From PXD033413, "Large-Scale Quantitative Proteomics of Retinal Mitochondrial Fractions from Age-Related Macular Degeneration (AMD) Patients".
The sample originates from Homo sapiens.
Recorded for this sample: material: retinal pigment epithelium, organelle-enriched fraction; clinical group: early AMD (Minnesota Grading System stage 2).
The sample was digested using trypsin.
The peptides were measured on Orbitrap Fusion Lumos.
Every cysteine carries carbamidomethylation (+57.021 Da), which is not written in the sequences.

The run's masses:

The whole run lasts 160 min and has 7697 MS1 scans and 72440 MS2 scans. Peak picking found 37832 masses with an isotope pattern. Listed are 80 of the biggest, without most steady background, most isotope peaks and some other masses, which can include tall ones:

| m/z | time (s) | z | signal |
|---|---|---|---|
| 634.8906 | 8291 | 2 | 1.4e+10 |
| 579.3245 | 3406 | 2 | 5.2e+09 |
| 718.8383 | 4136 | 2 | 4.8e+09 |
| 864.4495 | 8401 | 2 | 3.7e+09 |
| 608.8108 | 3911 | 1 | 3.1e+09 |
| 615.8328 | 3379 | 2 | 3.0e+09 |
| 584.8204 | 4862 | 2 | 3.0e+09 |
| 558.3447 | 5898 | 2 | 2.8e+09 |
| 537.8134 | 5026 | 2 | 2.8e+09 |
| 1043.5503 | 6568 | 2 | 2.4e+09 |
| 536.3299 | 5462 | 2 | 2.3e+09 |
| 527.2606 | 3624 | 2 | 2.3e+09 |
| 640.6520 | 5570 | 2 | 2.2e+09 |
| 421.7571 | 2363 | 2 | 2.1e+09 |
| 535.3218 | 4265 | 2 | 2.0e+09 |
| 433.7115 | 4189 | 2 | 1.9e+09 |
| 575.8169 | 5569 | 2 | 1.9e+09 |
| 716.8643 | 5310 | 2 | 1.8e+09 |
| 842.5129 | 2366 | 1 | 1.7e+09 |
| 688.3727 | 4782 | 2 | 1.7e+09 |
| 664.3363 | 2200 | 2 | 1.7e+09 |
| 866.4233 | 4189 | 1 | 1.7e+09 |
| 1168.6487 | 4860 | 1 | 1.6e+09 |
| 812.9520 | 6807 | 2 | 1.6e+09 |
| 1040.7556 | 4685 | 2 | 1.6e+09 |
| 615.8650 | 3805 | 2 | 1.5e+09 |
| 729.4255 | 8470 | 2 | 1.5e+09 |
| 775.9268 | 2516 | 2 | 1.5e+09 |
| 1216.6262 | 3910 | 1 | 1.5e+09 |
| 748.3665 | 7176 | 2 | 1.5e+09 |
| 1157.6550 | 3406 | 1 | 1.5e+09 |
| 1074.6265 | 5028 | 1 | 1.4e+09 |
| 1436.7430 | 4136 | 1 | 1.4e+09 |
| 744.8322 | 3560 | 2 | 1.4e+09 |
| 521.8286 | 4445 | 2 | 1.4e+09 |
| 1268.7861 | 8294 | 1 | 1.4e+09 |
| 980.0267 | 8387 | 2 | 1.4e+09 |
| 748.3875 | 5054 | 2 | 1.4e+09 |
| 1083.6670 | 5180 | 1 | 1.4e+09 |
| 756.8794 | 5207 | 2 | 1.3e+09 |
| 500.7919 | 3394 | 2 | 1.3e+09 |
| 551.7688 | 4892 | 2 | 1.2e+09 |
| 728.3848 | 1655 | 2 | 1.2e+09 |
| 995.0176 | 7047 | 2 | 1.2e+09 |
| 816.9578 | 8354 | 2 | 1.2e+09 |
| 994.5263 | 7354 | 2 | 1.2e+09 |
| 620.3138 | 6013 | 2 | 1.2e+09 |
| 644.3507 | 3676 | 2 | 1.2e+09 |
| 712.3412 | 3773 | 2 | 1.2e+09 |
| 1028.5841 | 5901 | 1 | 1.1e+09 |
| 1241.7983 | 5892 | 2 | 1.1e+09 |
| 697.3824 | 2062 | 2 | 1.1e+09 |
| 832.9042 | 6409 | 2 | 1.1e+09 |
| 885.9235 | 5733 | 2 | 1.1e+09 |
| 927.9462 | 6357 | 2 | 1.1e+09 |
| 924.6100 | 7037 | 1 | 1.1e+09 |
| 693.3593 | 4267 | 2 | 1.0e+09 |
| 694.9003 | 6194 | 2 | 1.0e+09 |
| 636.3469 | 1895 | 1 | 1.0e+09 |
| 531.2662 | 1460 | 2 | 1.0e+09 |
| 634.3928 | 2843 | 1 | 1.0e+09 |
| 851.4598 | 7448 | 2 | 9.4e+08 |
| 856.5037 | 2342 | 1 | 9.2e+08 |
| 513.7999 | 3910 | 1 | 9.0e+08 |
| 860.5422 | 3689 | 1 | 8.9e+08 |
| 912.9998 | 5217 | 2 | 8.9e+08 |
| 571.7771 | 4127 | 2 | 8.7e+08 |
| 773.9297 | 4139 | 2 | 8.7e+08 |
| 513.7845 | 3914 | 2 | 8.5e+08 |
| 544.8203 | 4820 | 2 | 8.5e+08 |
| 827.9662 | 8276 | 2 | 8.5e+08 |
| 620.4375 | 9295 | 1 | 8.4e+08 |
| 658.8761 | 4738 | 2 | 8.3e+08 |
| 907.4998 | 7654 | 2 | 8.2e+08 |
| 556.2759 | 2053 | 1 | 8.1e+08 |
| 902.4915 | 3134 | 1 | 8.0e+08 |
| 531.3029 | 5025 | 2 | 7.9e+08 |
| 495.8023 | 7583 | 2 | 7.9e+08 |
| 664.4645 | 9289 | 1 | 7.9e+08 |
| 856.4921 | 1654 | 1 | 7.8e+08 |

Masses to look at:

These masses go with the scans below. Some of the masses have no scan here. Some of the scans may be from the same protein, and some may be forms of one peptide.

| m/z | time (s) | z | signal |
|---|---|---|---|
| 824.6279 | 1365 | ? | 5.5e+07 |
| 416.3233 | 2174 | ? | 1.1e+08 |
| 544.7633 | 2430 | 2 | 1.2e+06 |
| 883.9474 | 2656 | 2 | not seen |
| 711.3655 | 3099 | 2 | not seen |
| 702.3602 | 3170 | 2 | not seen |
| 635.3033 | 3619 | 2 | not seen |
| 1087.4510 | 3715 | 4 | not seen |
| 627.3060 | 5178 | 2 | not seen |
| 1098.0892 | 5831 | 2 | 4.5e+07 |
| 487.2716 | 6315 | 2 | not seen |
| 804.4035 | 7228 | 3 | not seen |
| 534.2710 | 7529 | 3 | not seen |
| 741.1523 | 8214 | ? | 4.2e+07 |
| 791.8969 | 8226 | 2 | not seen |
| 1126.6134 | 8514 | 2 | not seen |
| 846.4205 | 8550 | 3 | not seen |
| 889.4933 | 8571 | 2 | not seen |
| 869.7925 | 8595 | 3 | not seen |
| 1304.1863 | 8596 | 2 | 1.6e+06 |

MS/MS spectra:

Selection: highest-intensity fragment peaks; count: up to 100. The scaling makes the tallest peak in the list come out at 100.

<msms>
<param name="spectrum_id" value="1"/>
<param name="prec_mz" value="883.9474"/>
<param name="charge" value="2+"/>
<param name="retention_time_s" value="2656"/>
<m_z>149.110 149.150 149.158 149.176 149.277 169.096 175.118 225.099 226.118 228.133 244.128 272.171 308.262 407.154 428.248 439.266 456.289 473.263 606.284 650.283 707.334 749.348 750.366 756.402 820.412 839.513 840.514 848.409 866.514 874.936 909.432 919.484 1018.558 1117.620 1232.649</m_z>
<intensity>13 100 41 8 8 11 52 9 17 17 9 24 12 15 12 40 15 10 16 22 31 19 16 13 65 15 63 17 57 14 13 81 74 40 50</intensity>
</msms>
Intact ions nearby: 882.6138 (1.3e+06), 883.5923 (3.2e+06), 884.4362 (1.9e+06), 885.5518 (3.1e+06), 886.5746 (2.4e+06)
Interpreted peaks:
| m/z | ion |
|---|---|
| 175.118 | y_1 +R |
| 606.284 | y_5 |
| 707.334 | y_6 +T |
| 820.412 | y_7 +L |
| 919.484 | y_8 +V |
| 1018.558 | y_9 +V |
| 1117.620 | y_10 +V |
| 1232.649 | y_11 +D |
| 407.154 | b_4 |
| 650.283 | b_6 +KD |
| 749.348 | b_7 +V |
| 848.409 | b_8 +V |
| 874.936 | precursor-H2O²⁺ |
| 244.128 | DK internal |
Top candidate: YGADKDVVVLTS[Formyl]SQTR [unlikely, 35%]; alternatively YGADKDVVVLTSS[Formyl]QTR [unlikely, 35%]; alternatively YGADKDVVVLTSSQT[Formyl]R [unlikely, 15%]

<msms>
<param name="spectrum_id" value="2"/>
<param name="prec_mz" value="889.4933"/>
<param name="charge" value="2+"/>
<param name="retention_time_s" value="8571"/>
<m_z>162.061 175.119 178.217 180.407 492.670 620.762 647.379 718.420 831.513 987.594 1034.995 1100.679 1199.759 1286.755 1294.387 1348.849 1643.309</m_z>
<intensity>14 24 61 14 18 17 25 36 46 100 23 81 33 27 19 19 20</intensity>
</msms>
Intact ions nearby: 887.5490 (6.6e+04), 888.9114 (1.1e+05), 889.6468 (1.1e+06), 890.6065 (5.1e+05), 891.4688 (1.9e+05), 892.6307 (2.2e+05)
Interpreted peaks:
| m/z | ion |
|---|---|
| 175.119 | y_1 +R |
| 647.379 | y_5 |
| 718.420 | y_6 +A |
| 831.513 | y_7 +L |
| 987.594 | y_9 +GV |
| 1100.679 | y_10 +L |
| 1199.759 | y_11 +V |
Top candidate: SFADASVLGVLAPYVLR [probable, 90%]

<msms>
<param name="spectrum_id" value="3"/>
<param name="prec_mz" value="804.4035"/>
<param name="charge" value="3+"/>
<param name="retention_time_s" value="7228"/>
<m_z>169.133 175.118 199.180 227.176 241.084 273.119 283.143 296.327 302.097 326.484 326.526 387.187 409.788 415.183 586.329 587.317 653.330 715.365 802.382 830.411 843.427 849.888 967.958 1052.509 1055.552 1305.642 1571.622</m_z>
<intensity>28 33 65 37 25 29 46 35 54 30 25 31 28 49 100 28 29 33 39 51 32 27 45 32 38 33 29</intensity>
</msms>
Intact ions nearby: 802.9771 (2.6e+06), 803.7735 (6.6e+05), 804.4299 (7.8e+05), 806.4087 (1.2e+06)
Interpreted peaks:
| m/z | ion |
|---|---|
| 175.118 | y_1 +R |
| 802.382 | y_6 |
| 1052.509 | y_8 +HL |
| 1305.642 | y_11 +GPV |
| 653.330 | y_11²⁺ |
| 830.411 | y_15²⁺ |
| 967.958 | y_17²⁺ +FQ |
| 227.176 | b_2 +LL |
| 273.119 | y_2-NH3 |
| 199.180 | a_2 |
Top candidate: LLSYFQGPEAGPVHLFTTYDR [probable, 90%]

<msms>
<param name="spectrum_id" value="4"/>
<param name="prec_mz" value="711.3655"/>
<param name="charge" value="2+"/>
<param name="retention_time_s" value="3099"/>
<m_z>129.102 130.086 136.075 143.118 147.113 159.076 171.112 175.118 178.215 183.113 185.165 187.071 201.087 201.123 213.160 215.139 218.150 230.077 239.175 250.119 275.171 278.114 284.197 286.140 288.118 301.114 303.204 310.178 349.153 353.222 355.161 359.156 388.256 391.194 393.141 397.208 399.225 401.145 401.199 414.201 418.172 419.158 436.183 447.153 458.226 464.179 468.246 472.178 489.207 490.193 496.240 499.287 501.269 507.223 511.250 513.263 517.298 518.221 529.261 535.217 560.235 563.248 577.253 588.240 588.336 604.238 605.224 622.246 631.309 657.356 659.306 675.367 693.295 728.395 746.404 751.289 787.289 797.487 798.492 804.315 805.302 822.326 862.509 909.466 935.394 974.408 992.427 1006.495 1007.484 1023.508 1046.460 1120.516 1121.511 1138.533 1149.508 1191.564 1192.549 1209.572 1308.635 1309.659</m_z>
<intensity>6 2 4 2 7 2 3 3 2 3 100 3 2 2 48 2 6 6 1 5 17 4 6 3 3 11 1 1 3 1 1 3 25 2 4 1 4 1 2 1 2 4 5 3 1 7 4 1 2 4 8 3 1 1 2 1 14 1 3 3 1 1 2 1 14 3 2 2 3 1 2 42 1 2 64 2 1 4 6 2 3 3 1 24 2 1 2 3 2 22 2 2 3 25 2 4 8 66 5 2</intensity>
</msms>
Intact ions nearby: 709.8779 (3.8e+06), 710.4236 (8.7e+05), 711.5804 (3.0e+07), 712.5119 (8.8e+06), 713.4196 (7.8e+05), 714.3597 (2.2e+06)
Interpreted peaks:
| m/z | ion |
|---|---|
| 147.113 | y_1 +K |
| 218.150 | y_2 +A |
| 275.171 | y_3 +G |
| 388.256 | y_4 +L |
| 517.298 | y_5 +E |
| 588.336 | y_6 +A |
| 675.367 | y_7 +S |
| 746.404 | y_8 +A |
| 909.466 | y_9 +Y |
| 1023.508 | y_10 +N |
| 1138.533 | y_11 +D |
| 1209.572 | y_12 +A |
| 1308.635 | y_13 +V |
| 213.160 | b_2 +LV |
| 284.197 | b_3 +A |
| 399.225 | b_4 +D |
| 513.263 | b_5 +N |
| 129.102 | y_1-H2O |
| 130.086 | y_1-NH3 |
| 201.123 | y_2-NH3 |
| 499.287 | y_5-H2O |
| 657.356 | y_7-H2O |
| 728.395 | y_8-H2O |
| 1121.511 | y_11-NH3 |
| 1191.564 | y_12-H2O |
| 1192.549 | y_12-NH3 |
| 496.240 | b_5-NH3 |
| 659.306 | b_6-NH3 |
| 185.165 | a_2 |
| 143.118 | VA-CO internal |
| 159.076 | AS internal |
| 171.112 | VA internal |
| 187.071 | AD internal |
| 201.087 | AE internal |
| 230.077 | DN internal |
| 250.119 | NY-CO internal |
| 278.114 | NY internal |
| 286.140 | VAD internal |
| 288.118 | SAE internal |
| 301.114 | ADN internal |
| 349.153 | NYA internal |
| 359.156 | ASAE internal |
| 393.141 | DNY internal |
| 436.183 | NYAS internal |
| 464.179 | ADNY internal |
| 136.075 | imm Y |
Top candidate: LVADNYASAELGAK [confident, 99%]

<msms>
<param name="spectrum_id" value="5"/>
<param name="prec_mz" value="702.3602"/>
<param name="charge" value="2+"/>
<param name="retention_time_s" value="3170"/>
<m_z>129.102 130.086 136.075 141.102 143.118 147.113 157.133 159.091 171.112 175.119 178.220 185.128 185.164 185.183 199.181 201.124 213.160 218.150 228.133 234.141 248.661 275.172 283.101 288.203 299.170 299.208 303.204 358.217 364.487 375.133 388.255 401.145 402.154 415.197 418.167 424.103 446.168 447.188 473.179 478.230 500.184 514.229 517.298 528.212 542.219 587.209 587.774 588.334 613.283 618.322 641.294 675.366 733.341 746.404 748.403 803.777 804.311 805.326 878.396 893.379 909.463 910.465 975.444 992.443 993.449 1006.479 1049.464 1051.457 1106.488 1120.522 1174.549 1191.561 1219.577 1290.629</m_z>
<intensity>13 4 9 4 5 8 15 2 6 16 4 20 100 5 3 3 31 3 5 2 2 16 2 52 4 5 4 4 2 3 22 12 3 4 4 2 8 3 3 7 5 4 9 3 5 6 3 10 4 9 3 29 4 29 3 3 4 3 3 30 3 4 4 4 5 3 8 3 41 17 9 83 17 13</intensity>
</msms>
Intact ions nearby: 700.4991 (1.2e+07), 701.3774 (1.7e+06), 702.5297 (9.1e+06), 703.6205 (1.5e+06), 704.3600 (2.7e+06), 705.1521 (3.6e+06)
Against scan 4, the neutral mass is about 18.01 Da lighter. Recurring here: that scan's y_2, y_3, y_4, y_5, y_6, y_7, y_8 and y_9. Shifted by that mass: scan 4's y_11 to 1120.522, y_12 to 1191.561, y_13 to 1290.629.
Interpreted peaks:
| m/z | ion |
|---|---|
| 147.113 | y_1 +K |
| 218.150 | y_2 +A |
| 275.172 | y_3 +G |
| 388.255 | y_4 +L |
| 517.298 | y_5 +E |
| 588.334 | y_6 +A |
| 675.366 | y_7 +S |
| 746.404 | y_8 +A |
| 909.463 | y_9 +Y |
| 1120.522 | y_11 +D[Dehydrated]N |
| 1191.561 | y_12 +A |
| 1290.629 | y_13 +V |
| 213.160 | b_2 +LV |
| 129.102 | y_1-H2O |
| 130.086 | y_1-NH3 |
| 201.124 | y_2-NH3 |
| 1006.479 | y_10-NH3 |
| 587.774 | y_12-NH3²⁺ |
| 478.230 | b_5-NH3 |
| 641.294 | b_6-NH3 |
| 185.164 | a_2 |
| 143.118 | VA-CO internal |
| 171.112 | VA internal |
| 283.101 | AD[Dehydrated]N internal |
| 446.168 | AD[Dehydrated]NY internal |
| 136.075 | imm Y |
Top candidate: LVAD[Dehydrated]NYASAELGAK [probable, 90%]

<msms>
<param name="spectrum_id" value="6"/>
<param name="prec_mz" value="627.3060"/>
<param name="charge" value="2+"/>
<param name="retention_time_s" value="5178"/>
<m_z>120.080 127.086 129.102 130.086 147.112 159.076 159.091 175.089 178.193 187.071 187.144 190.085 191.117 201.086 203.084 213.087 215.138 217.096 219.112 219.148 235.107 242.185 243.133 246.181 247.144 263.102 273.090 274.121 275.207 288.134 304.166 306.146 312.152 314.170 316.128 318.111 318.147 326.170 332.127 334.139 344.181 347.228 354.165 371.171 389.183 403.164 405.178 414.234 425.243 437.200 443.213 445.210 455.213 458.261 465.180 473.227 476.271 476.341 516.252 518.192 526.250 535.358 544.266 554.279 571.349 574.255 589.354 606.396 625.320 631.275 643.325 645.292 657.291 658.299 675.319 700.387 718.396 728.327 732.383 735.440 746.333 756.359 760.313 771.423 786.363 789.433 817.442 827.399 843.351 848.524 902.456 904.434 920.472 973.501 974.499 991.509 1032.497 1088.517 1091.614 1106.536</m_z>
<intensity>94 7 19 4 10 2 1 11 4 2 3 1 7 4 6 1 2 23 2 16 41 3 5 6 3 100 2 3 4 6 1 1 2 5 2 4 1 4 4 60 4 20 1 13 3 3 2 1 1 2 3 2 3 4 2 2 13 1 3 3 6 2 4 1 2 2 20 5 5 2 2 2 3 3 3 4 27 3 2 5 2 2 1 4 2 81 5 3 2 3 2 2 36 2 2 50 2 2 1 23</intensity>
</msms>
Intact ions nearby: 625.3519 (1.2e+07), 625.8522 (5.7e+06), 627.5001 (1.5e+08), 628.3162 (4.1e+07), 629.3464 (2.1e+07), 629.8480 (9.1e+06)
Interpreted peaks:
| m/z | ion |
|---|---|
| 147.112 | y_1 +K |
| 246.181 | y_2 +V |
| 347.228 | y_3 +T |
| 476.271 | y_4 +E |
| 589.354 | y_5 +L |
| 718.396 | y_6 +E |
| 789.433 | y_7 +A |
| 920.472 | y_8 +M |
| 991.509 | y_9 +A |
| 1106.536 | y_10 +D |
| 263.102 | b_2 +FD |
| 334.139 | b_3 +A |
| 465.180 | b_4 +M |
| 129.102 | y_1-H2O |
| 130.086 | y_1-NH3 |
| 458.261 | y_4-H2O |
| 571.349 | y_5-H2O |
| 700.387 | y_6-H2O |
| 771.423 | y_7-H2O |
| 902.456 | y_8-H2O |
| 973.501 | y_9-H2O |
| 1088.517 | y_10-H2O |
| 316.128 | b_3-H2O |
| 235.107 | a_2 |
| 306.146 | a_3 |
| 159.076 | DA-CO internal |
| 175.089 | AM-CO internal |
| 187.071 | DA internal |
| 201.086 | AE internal |
| 203.084 | AM internal |
| 215.138 | EL-CO internal |
| 243.133 | EL internal |
| 274.121 | AMA internal |
| 314.170 | AEL internal |
| 318.111 | DAM internal |
| 326.170 | LET-H2O internal |
| 332.127 | MAE internal |
| 344.181 | LET internal |
| 403.164 | AMAE internal |
| 443.213 | AELE internal |
| 445.210 | MAEL internal |
| 120.080 | imm F |
| 974.499 | y_9-H2O+i |
Top candidate: FDAMAELETVK [confident, 99%]

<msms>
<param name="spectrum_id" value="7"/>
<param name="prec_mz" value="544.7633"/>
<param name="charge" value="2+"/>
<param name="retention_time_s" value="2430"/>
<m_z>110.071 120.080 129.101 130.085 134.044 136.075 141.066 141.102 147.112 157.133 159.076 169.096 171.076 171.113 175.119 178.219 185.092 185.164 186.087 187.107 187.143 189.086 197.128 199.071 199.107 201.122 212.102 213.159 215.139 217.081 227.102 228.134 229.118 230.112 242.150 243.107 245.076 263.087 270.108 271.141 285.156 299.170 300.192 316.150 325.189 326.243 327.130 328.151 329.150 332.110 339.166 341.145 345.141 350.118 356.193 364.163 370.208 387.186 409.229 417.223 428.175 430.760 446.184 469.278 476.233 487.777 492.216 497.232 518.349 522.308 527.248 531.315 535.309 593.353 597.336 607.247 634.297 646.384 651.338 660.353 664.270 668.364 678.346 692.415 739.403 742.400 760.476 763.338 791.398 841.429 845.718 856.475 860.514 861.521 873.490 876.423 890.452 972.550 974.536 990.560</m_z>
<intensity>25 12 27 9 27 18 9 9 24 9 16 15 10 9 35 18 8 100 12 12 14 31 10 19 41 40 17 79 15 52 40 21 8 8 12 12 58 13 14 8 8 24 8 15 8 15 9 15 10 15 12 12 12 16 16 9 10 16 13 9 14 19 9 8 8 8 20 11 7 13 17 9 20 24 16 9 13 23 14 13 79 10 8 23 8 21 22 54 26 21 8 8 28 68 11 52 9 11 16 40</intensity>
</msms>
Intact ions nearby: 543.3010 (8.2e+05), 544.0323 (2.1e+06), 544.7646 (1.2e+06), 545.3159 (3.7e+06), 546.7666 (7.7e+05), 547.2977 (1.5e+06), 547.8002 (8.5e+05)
Interpreted peaks:
| m/z | ion |
|---|---|
| 134.044 | y_1 +D |
| 263.087 | y_2 +E |
| 350.118 | y_3 +S |
| 228.134 | b_2 +LN |
| 299.170 | b_3 +A |
| 356.193 | b_4 +G |
| 469.278 | b_5 +L |
| 597.336 | b_6 +Q |
| 668.364 | b_7 +A |
| 739.403 | b_8 +A |
| 245.076 | y_2-H2O |
| 332.110 | y_3-H2O |
| 339.166 | b_4-NH3 |
| 651.338 | b_7-NH3 |
Top candidate: LNAGLQAASED [probable, 90%]

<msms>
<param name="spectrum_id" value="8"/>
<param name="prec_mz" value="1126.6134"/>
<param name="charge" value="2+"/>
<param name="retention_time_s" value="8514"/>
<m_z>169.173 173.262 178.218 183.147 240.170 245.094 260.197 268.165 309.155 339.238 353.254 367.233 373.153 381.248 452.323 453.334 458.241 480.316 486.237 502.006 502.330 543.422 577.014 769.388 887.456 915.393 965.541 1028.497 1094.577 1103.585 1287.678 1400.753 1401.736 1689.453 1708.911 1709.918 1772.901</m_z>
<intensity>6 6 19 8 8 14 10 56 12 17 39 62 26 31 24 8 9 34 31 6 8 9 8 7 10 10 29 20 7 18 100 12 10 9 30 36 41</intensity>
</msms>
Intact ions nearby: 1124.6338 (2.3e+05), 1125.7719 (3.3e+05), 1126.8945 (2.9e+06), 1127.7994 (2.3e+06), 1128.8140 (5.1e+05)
Interpreted peaks:
| m/z | ion |
|---|---|
| 260.197 | y_2 +IK |
| 502.330 | y_4 +EL |
| 1103.585 | y_9 |
| 1287.678 | y_11 +PS |
| 1400.753 | y_12 +I |
| 1772.901 | y_15 +PM[Oxidation]Q |
| 268.165 | b_3 +IPG |
| 381.248 | b_4 +I |
| 480.316 | b_5 +V |
| 965.541 | b_9 |
| 1708.911 | y_15-CH4SO |
| 183.147 | a_2 |
| 240.170 | a_3 |
| 353.254 | a_4 |
| 452.323 | a_5 |
| 245.094 | PM[Oxidation] internal |
| 367.233 | PGIV internal |
| 373.153 | PM[Oxidation]Q internal |
| 486.237 | PM[Oxidation]QI internal |
| 1709.918 | y_15-CH4SO+i |
Top candidate: IPGIVPM[Oxidation]QIPSPEVFEELIK [probable, 90%]

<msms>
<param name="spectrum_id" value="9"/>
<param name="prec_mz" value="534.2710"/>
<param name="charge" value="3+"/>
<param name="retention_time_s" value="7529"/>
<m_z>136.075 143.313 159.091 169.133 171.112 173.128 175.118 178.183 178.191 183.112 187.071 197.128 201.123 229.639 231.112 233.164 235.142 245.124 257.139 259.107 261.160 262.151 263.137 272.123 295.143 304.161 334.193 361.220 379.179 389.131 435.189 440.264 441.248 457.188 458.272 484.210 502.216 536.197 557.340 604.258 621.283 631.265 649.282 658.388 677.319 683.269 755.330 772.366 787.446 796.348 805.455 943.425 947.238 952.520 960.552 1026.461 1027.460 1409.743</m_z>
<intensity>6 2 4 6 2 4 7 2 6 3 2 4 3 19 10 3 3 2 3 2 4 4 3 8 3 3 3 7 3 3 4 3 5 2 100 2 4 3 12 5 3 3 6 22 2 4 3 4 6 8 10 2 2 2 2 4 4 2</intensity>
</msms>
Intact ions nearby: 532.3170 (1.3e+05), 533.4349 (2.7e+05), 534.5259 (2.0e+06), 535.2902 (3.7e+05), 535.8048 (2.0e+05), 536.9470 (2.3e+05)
Interpreted peaks:
| m/z | ion |
|---|---|
| 175.118 | y_1 +R |
| 262.151 | y_2 +S |
| 361.220 | y_3 +V |
| 458.272 | y_4 +P |
| 229.639 | y_4²⁺ |
| 557.340 | y_5 +V |
| 658.388 | y_6 +T |
| 805.455 | y_7 +F |
| 952.520 | y_8 +F |
| 171.112 | b_2 +IG |
| 502.216 | b_5 +ESD |
| 649.282 | b_6 +F |
| 796.348 | b_7 +F |
| 943.425 | b_8 +F |
| 245.124 | y_2-NH3 |
| 440.264 | y_4-H2O |
| 441.248 | y_4-NH3 |
| 787.446 | y_7-H2O |
| 631.265 | b_6-H2O |
| 1026.461 | b_9-H2O |
| 621.283 | a_6 |
| 169.133 | VP-CO internal |
| 173.128 | TV-CO internal |
| 183.112 | TV-H2O internal |
| 187.071 | GE internal |
| 197.128 | VP internal |
| 201.123 | TV internal |
| 295.143 | FF internal |
| 389.131 | GESD internal |
| 1027.460 | b_9-H2O+i |
Top candidate: IGESDFFFTVPVSR [confident, 99%]

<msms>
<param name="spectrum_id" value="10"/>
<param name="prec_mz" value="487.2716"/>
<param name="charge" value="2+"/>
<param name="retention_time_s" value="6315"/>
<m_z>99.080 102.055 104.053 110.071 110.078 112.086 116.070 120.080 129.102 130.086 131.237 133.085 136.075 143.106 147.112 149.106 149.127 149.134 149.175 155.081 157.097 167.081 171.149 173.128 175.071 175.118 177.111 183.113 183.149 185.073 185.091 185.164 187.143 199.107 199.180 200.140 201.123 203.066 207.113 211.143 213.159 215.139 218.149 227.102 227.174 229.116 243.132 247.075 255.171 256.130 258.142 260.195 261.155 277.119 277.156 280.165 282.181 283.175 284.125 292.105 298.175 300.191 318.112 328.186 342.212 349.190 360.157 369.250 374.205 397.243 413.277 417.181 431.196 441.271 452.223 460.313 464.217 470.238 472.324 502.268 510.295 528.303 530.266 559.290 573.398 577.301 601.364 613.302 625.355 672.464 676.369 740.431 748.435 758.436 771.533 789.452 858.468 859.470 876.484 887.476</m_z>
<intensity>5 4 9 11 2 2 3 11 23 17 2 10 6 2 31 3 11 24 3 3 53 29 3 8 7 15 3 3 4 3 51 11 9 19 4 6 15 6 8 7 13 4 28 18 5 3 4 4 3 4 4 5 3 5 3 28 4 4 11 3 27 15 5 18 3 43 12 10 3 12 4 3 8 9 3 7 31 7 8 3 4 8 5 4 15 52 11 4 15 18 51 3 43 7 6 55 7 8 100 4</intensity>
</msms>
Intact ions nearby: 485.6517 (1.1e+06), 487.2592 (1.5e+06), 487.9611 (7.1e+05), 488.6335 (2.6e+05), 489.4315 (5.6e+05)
Interpreted peaks:
| m/z | ion |
|---|---|
| 147.112 | y_1 +K |
| 218.149 | y_2 +A |
| 349.190 | y_3 +M |
| 464.217 | y_4 +D |
| 577.301 | y_5 +L |
| 676.369 | y_6 +V |
| 789.452 | y_7 +L |
| 876.484 | y_8 +S |
| 185.091 | b_2 +PS |
| 298.175 | b_3 +L |
| 397.243 | b_4 +V |
| 625.355 | b_6 +LD |
| 129.102 | y_1-H2O |
| 130.086 | y_1-NH3 |
| 200.140 | y_2-H2O |
| 201.123 | y_2-NH3 |
| 559.290 | y_5-H2O |
| 858.468 | y_8-H2O |
| 167.081 | b_2-H2O |
| 280.165 | b_3-H2O |
| 157.097 | a_2 |
| 369.250 | a_4 |
| 185.164 | LV-CO internal |
| 213.159 | LV internal |
| 229.116 | LD internal |
| 247.075 | DM internal |
| 282.181 | SLV-H2O internal |
| 300.191 | SLV internal |
| 318.112 | DMA internal |
| 328.186 | VLD internal |
| 360.157 | LDM internal |
| 413.277 | SLVL internal |
| 431.196 | LDMA internal |
| 441.271 | LVLD internal |
| 104.053 | imm M |
Top candidate: PSLVLDMAK [confident, 99%]

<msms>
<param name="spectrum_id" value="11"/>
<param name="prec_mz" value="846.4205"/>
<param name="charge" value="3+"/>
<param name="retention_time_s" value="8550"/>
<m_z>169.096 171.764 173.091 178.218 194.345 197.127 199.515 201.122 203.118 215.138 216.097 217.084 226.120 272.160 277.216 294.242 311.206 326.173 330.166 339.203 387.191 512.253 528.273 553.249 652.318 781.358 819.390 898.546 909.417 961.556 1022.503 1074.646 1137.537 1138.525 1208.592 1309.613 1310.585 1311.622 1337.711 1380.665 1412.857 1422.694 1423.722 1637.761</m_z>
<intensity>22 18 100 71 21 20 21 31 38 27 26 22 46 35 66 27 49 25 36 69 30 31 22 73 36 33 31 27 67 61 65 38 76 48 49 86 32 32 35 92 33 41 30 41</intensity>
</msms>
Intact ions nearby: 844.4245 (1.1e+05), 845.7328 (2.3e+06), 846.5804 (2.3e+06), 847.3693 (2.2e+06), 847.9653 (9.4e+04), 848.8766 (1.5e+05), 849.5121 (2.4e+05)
Interpreted peaks:
| m/z | ion |
|---|---|
| 553.249 | y_5 |
| 652.318 | y_6 +V |
| 781.358 | y_7 +E |
| 909.417 | y_8 +Q |
| 1022.503 | y_9 +L |
| 1137.537 | y_10 +D |
| 1309.613 | y_12 +TA |
| 1422.694 | y_13 +L |
| 1637.761 | y_15 +SQ |
| 819.390 | y_15²⁺ |
| 173.091 | b_2 +TA |
| 272.160 | b_3 +V |
| 387.191 | b_4 +D |
| 330.166 | LES internal |
Top candidate: TAVDLESLASQLTADLQEVSGD[Dehydrated]HR [likely, 70%]; alternatively TAVDLESLASQLTADLQEVS[Dehydrated]GDHR [unlikely, 20%]

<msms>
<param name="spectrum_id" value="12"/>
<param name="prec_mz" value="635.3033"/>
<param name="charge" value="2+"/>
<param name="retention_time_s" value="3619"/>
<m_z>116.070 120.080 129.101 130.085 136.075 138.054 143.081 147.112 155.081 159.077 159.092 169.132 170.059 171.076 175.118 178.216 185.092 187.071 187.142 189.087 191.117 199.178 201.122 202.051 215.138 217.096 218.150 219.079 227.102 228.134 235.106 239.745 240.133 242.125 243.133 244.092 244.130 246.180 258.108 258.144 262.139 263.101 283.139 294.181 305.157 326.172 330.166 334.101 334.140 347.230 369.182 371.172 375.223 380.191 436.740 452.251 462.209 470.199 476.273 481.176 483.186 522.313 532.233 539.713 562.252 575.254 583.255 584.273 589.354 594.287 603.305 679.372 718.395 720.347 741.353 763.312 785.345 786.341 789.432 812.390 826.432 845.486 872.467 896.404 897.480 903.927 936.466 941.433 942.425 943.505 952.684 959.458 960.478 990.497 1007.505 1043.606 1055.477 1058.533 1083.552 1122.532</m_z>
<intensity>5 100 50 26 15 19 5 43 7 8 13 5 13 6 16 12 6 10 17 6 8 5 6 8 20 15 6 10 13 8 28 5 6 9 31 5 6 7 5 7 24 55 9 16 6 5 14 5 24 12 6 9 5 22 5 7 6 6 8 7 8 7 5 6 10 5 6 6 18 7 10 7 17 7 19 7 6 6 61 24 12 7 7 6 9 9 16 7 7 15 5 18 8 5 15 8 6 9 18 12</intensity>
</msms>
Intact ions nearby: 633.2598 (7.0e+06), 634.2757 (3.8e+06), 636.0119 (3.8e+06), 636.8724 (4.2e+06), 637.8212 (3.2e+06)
Relative to scan 6, this peptide measures about 15.99 Da heavier. The peaks in common include that scan's b_3, y_1, y_2, y_3, y_4, y_5, y_6 and y_7. Shifted by that mass: that scan's b_4 to 481.176, y_8 to 936.466, y_9 to 1007.505, y_10 to 1122.532.
Interpreted peaks:
| m/z | ion |
|---|---|
| 147.112 | y_1 +K |
| 246.180 | y_2 +V |
| 347.230 | y_3 +T |
| 476.273 | y_4 +E |
| 589.354 | y_5 +L |
| 718.395 | y_6 +E |
| 789.432 | y_7 +A |
| 936.466 | y_8 +M[Oxidation] |
| 1007.505 | y_9 +A |
| 1122.532 | y_10 +D |
| 263.101 | b_2 +FD |
| 334.140 | b_3 +A |
| 481.176 | b_4 +M[Oxidation] |
| 129.101 | y_1-H2O |
| 130.085 | y_1-NH3 |
| 872.467 | y_8-CH4SO |
| 943.505 | y_9-CH4SO |
| 1058.533 | y_10-CH4SO |
| 235.106 | a_2 |
| 603.305 | precursor-CH4SO²⁺ |
| 330.166 | ETV internal |
| 120.080 | imm F |
Top candidate: FDAM[Oxidation]AELETVK [confident, 99%]

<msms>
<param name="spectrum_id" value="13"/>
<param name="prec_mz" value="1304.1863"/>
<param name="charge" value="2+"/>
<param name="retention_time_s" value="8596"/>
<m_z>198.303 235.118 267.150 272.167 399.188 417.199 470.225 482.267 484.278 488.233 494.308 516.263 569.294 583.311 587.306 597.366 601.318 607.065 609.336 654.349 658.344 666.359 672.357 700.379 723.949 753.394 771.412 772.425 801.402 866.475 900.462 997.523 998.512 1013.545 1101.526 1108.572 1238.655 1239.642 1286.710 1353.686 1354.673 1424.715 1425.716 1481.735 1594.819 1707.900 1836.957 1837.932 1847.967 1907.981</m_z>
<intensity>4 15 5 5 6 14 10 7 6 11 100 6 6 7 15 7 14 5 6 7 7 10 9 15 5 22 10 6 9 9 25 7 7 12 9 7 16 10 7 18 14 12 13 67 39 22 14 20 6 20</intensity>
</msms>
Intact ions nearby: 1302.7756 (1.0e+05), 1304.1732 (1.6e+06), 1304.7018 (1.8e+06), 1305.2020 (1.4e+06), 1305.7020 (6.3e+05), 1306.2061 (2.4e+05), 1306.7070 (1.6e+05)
Interpreted peaks:
| m/z | ion |
|---|---|
| 494.308 | y_4 |
| 609.336 | y_5 +D |
| 666.359 | y_6 +G |
| 753.394 | y_7 +S |
| 866.475 | y_8 +L |
| 997.523 | y_9 +M |
| 1238.655 | y_11 +LQ |
| 1353.686 | y_12 +D |
| 1424.715 | y_13 +A |
| 1481.735 | y_14 +G |
| 1594.819 | y_15 +L |
| 1707.900 | y_16 +I |
| 1836.957 | y_17 +E |
| 1907.981 | y_18 +A |
| 417.199 | b_4 |
| 516.263 | b_5 +V |
| 587.306 | b_6 +A |
| 700.379 | b_7 +L |
| 771.412 | b_8 +A |
| 900.462 | b_9 +E |
| 1013.545 | b_10 +I |
| 399.188 | b_4-H2O |
| 569.294 | b_6-H2O |
| 1837.932 | b_18-NH3 |
| 235.118 | PH internal |
| 1425.716 | y_13+i |
Top candidate: VTSEVALAEILGADLQMLSGDPHLK [confident, 99%]

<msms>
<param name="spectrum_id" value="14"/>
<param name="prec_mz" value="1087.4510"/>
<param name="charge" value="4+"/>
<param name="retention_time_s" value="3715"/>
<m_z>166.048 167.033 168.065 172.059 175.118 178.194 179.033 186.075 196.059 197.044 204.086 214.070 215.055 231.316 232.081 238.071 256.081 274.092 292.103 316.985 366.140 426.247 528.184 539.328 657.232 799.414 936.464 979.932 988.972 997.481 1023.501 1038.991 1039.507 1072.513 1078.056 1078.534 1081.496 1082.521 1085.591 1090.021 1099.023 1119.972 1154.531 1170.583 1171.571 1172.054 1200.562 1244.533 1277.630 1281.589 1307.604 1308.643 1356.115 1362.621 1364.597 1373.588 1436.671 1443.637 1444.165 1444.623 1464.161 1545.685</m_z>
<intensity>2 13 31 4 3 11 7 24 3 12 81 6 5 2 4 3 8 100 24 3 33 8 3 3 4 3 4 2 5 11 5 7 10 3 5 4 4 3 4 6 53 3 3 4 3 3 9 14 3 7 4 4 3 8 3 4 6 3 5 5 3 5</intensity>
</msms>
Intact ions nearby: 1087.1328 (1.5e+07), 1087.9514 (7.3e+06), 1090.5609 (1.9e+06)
Interpreted peaks:
| m/z | ion |
|---|---|
| 175.118 | y_1 +R |
| 426.247 | y_4 +PGP |
| 539.328 | y_5 +L |
| 799.414 | y_7 +ME |
| 936.464 | y_8 +H |
| 1023.501 | y_9 +S |
| 1170.583 | y_10 +F |
| 1436.671 | y_12 +EH |
| 168.065 | ox HexNAc-2H2O |
| 186.075 | ox HexNAc-H2O |
| 204.086 | ox HexNAc |
| 274.092 | ox NeuAc-H2O |
| 292.103 | ox NeuAc |
| 366.140 | ox HexHexNAc |
| 528.184 | ox Hex2HexNAc |
| 657.232 | ox HexHexNAcNeuAc |
| 997.481 | Y0²⁺ |
| 1099.023 | Y1²⁺ |
| 1172.054 | Y1+Fuc²⁺ |
| 1200.562 | Y2²⁺ |
| 1281.589 | Y3²⁺ |
| 1362.621 | Y4²⁺ |
| 1443.637 | Y5²⁺ |
Top candidate: TN[Glycan:HexNAc4Hex5Fuc1NeuAc2]ITQEHFSHMELPGPR picked at isotope +2 [probable, 90%]

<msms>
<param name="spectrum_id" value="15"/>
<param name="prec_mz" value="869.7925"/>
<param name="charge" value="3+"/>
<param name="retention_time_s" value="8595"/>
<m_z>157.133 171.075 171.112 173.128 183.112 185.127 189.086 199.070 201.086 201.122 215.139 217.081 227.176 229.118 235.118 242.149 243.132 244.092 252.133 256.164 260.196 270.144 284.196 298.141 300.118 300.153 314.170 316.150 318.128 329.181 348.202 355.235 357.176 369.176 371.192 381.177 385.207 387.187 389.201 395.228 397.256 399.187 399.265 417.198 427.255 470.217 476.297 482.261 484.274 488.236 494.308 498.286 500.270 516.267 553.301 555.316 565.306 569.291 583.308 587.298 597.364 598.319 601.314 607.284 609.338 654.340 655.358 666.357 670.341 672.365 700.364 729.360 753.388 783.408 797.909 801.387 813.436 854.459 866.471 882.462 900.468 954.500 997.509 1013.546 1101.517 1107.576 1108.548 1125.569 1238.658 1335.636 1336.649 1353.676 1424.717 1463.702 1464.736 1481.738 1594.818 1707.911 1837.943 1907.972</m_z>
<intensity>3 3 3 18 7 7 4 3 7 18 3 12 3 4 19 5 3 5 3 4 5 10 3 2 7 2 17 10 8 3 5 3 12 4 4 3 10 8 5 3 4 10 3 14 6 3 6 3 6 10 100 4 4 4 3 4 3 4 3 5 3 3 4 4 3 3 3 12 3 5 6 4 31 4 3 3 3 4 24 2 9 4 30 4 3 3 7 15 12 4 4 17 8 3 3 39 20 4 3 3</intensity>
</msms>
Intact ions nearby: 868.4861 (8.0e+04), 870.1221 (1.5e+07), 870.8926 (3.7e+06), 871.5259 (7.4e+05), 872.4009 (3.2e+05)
Same neutral mass as scan 13, at another charge and at about the same time. Recurring here: that scan's y_9, y_11, y_12, y_13, y_14, y_15, y_16 and y_18.
Interpreted peaks:
| m/z | ion |
|---|---|
| 260.196 | y_2 +LK |
| 397.256 | y_3 +H |
| 494.308 | y_4 +P |
| 609.338 | y_5 +D |
| 666.357 | y_6 +G |
| 753.388 | y_7 +S |
| 866.471 | y_8 +L |
| 997.509 | y_9 +M |
| 1125.569 | y_10 +Q |
| 1238.658 | y_11 +L |
| 1353.676 | y_12 +D |
| 1424.717 | y_13 +A |
| 1481.738 | y_14 +G |
| 1594.818 | y_15 +L |
| 797.909 | y_15²⁺ |
| 1707.911 | y_16 +I |
| 854.459 | y_16²⁺ |
| 1907.972 | y_18 +AE |
| 954.500 | y_18²⁺ |
| 201.122 | b_2 +VT |
| 417.198 | b_4 +SE |
| 516.267 | b_5 +V |
| 587.298 | b_6 +A |
| 900.468 | b_9 +LAE |
| 1013.546 | b_10 +I |
| 476.297 | y_4-H2O |
| 1107.576 | y_10-H2O |
| 1108.548 | y_10-NH3 |
| 1336.649 | y_12-NH3 |
| 1464.736 | y_14-NH3 |
| 183.112 | b_2-H2O |
| 270.144 | b_3-H2O |
| 399.187 | b_4-H2O |
| 569.291 | b_6-H2O |
| 882.462 | b_9-H2O |
| 1837.943 | b_18-NH3 |
| 173.128 | a_2 |
| 389.201 | a_4 |
| 157.133 | AL-CO internal |
| 171.075 | TS-H2O internal |
| 171.112 | VA internal |
| 185.127 | AL internal |
| 189.086 | TS internal |
| 199.070 | SE-H2O internal |
| 201.086 | AE internal |
| 215.139 | EI-CO internal |
| 217.081 | SE internal |
| 227.176 | IL internal |
| 229.118 | EV internal |
| 235.118 | PH internal |
| 242.149 | LQ internal |
| 243.132 | EI internal |
| 244.092 | GAD internal |
| 256.164 | ALA internal |
| 284.196 | VAL internal |
| 298.141 | SEV-H2O internal |
| 300.118 | TSE-H2O internal |
| 300.153 | EVA internal |
| 314.170 | LAE internal |
| 316.150 | SEV internal |
| 318.128 | TSE internal |
| 348.202 | PHL internal |
| 355.235 | VALA internal |
| 357.176 | DLQ internal |
| 385.207 | ALAE internal |
| 387.187 | SEVA internal |
| 427.255 | LAEI internal |
Top candidate: VTSEVALAEILGADLQMLSGDPHLK [confident, 99%]

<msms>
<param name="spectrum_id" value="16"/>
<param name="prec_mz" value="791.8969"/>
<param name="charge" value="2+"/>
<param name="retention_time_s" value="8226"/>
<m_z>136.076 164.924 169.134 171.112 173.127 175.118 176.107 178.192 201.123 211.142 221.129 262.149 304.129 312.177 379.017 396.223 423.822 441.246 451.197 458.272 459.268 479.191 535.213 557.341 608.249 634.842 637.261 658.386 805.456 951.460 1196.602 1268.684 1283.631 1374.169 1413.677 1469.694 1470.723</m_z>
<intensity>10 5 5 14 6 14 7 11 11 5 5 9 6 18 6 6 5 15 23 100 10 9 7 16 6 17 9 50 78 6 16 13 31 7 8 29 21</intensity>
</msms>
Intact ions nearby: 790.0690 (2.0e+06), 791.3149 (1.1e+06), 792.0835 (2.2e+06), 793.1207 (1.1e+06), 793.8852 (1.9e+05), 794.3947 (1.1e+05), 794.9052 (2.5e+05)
Compared with scan 9, the neutral mass is about 18.01 Da lighter. The peaks in common include scan 9's b_2, y_1, y_2, y_4, y_5, y_6 and y_7.
Interpreted peaks:
| m/z | ion |
|---|---|
| 175.118 | y_1 +R |
| 262.149 | y_2 +S |
| 458.272 | y_4 +PV |
| 557.341 | y_5 +V |
| 658.386 | y_6 +T |
| 805.456 | y_7 +F |
| 1196.602 | y_10 +D[Dehydrated]FF |
| 1283.631 | y_11 +S |
| 1469.694 | y_13 +GE |
| 171.112 | b_2 +IG |
| 441.246 | y_4-NH3 |
| 173.127 | TV-CO internal |
| 201.123 | TV internal |
| 479.191 | SD[Dehydrated]FF internal |
Top candidate: IGESD[Dehydrated]FFFTVPVSR [probable, 85%]

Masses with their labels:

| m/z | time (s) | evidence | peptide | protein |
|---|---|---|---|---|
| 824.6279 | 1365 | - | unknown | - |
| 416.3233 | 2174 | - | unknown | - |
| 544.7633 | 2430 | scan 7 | LNAGLQAASED | RBP3 |
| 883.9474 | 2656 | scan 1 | YGADKDVVVLTS[Formyl]SQTR (site uncertain) | RBP3 |
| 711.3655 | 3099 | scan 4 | LVADNYASAELGAK | RBP3 |
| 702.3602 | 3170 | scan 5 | LVAD[Dehydrated]NYASAELGAK | RBP3 |
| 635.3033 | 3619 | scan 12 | FDAM[Oxidation]AELETVK | RBP3 |
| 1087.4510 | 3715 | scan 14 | TN[Glycan:HexNAc4Hex5Fuc1NeuAc2]ITQEHFSHMELPGPR picked at isotope +2 | RBP3 |
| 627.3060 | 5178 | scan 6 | FDAMAELETVK | RBP3 |
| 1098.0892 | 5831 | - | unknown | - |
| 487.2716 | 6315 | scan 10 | PSLVLDMAK | RBP3 |
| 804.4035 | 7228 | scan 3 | LLSYFQGPEAGPVHLFTTYDR | RBP3 |
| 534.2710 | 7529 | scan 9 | IGESDFFFTVPVSR | RBP3 |
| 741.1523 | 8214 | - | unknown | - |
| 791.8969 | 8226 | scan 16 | IGESD[Dehydrated]FFFTVPVSR | RBP3 |
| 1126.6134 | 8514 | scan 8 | IPGIVPM[Oxidation]QIPSPEVFEELIK | RBP3 |
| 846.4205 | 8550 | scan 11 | TAVDLESLASQLTADLQEVSGD[Dehydrated]HR (site uncertain) | RBP3 |
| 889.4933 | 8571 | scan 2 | SFADASVLGVLAPYVLR | RBP3 |
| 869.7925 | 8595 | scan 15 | VTSEVALAEILGADLQMLSGDPHLK | RBP3 |
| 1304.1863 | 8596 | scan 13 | VTSEVALAEILGADLQMLSGDPHLK | RBP3 |

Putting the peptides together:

- Scans 1, 2, 3, 4, 5, 6, 7, 8, 9, 10, 11, 12, 13, 14, 15 and 16: 12 peptides of Retinol-binding protein 3 (RBP3, P10745). These scans cover residues 25-33, 221-236, 271-284, 372-382, 446-462, 492-512, 514-530, 675-698, 748-758, 947-960, 975-999 and 1011-1030 of its 1247 residues.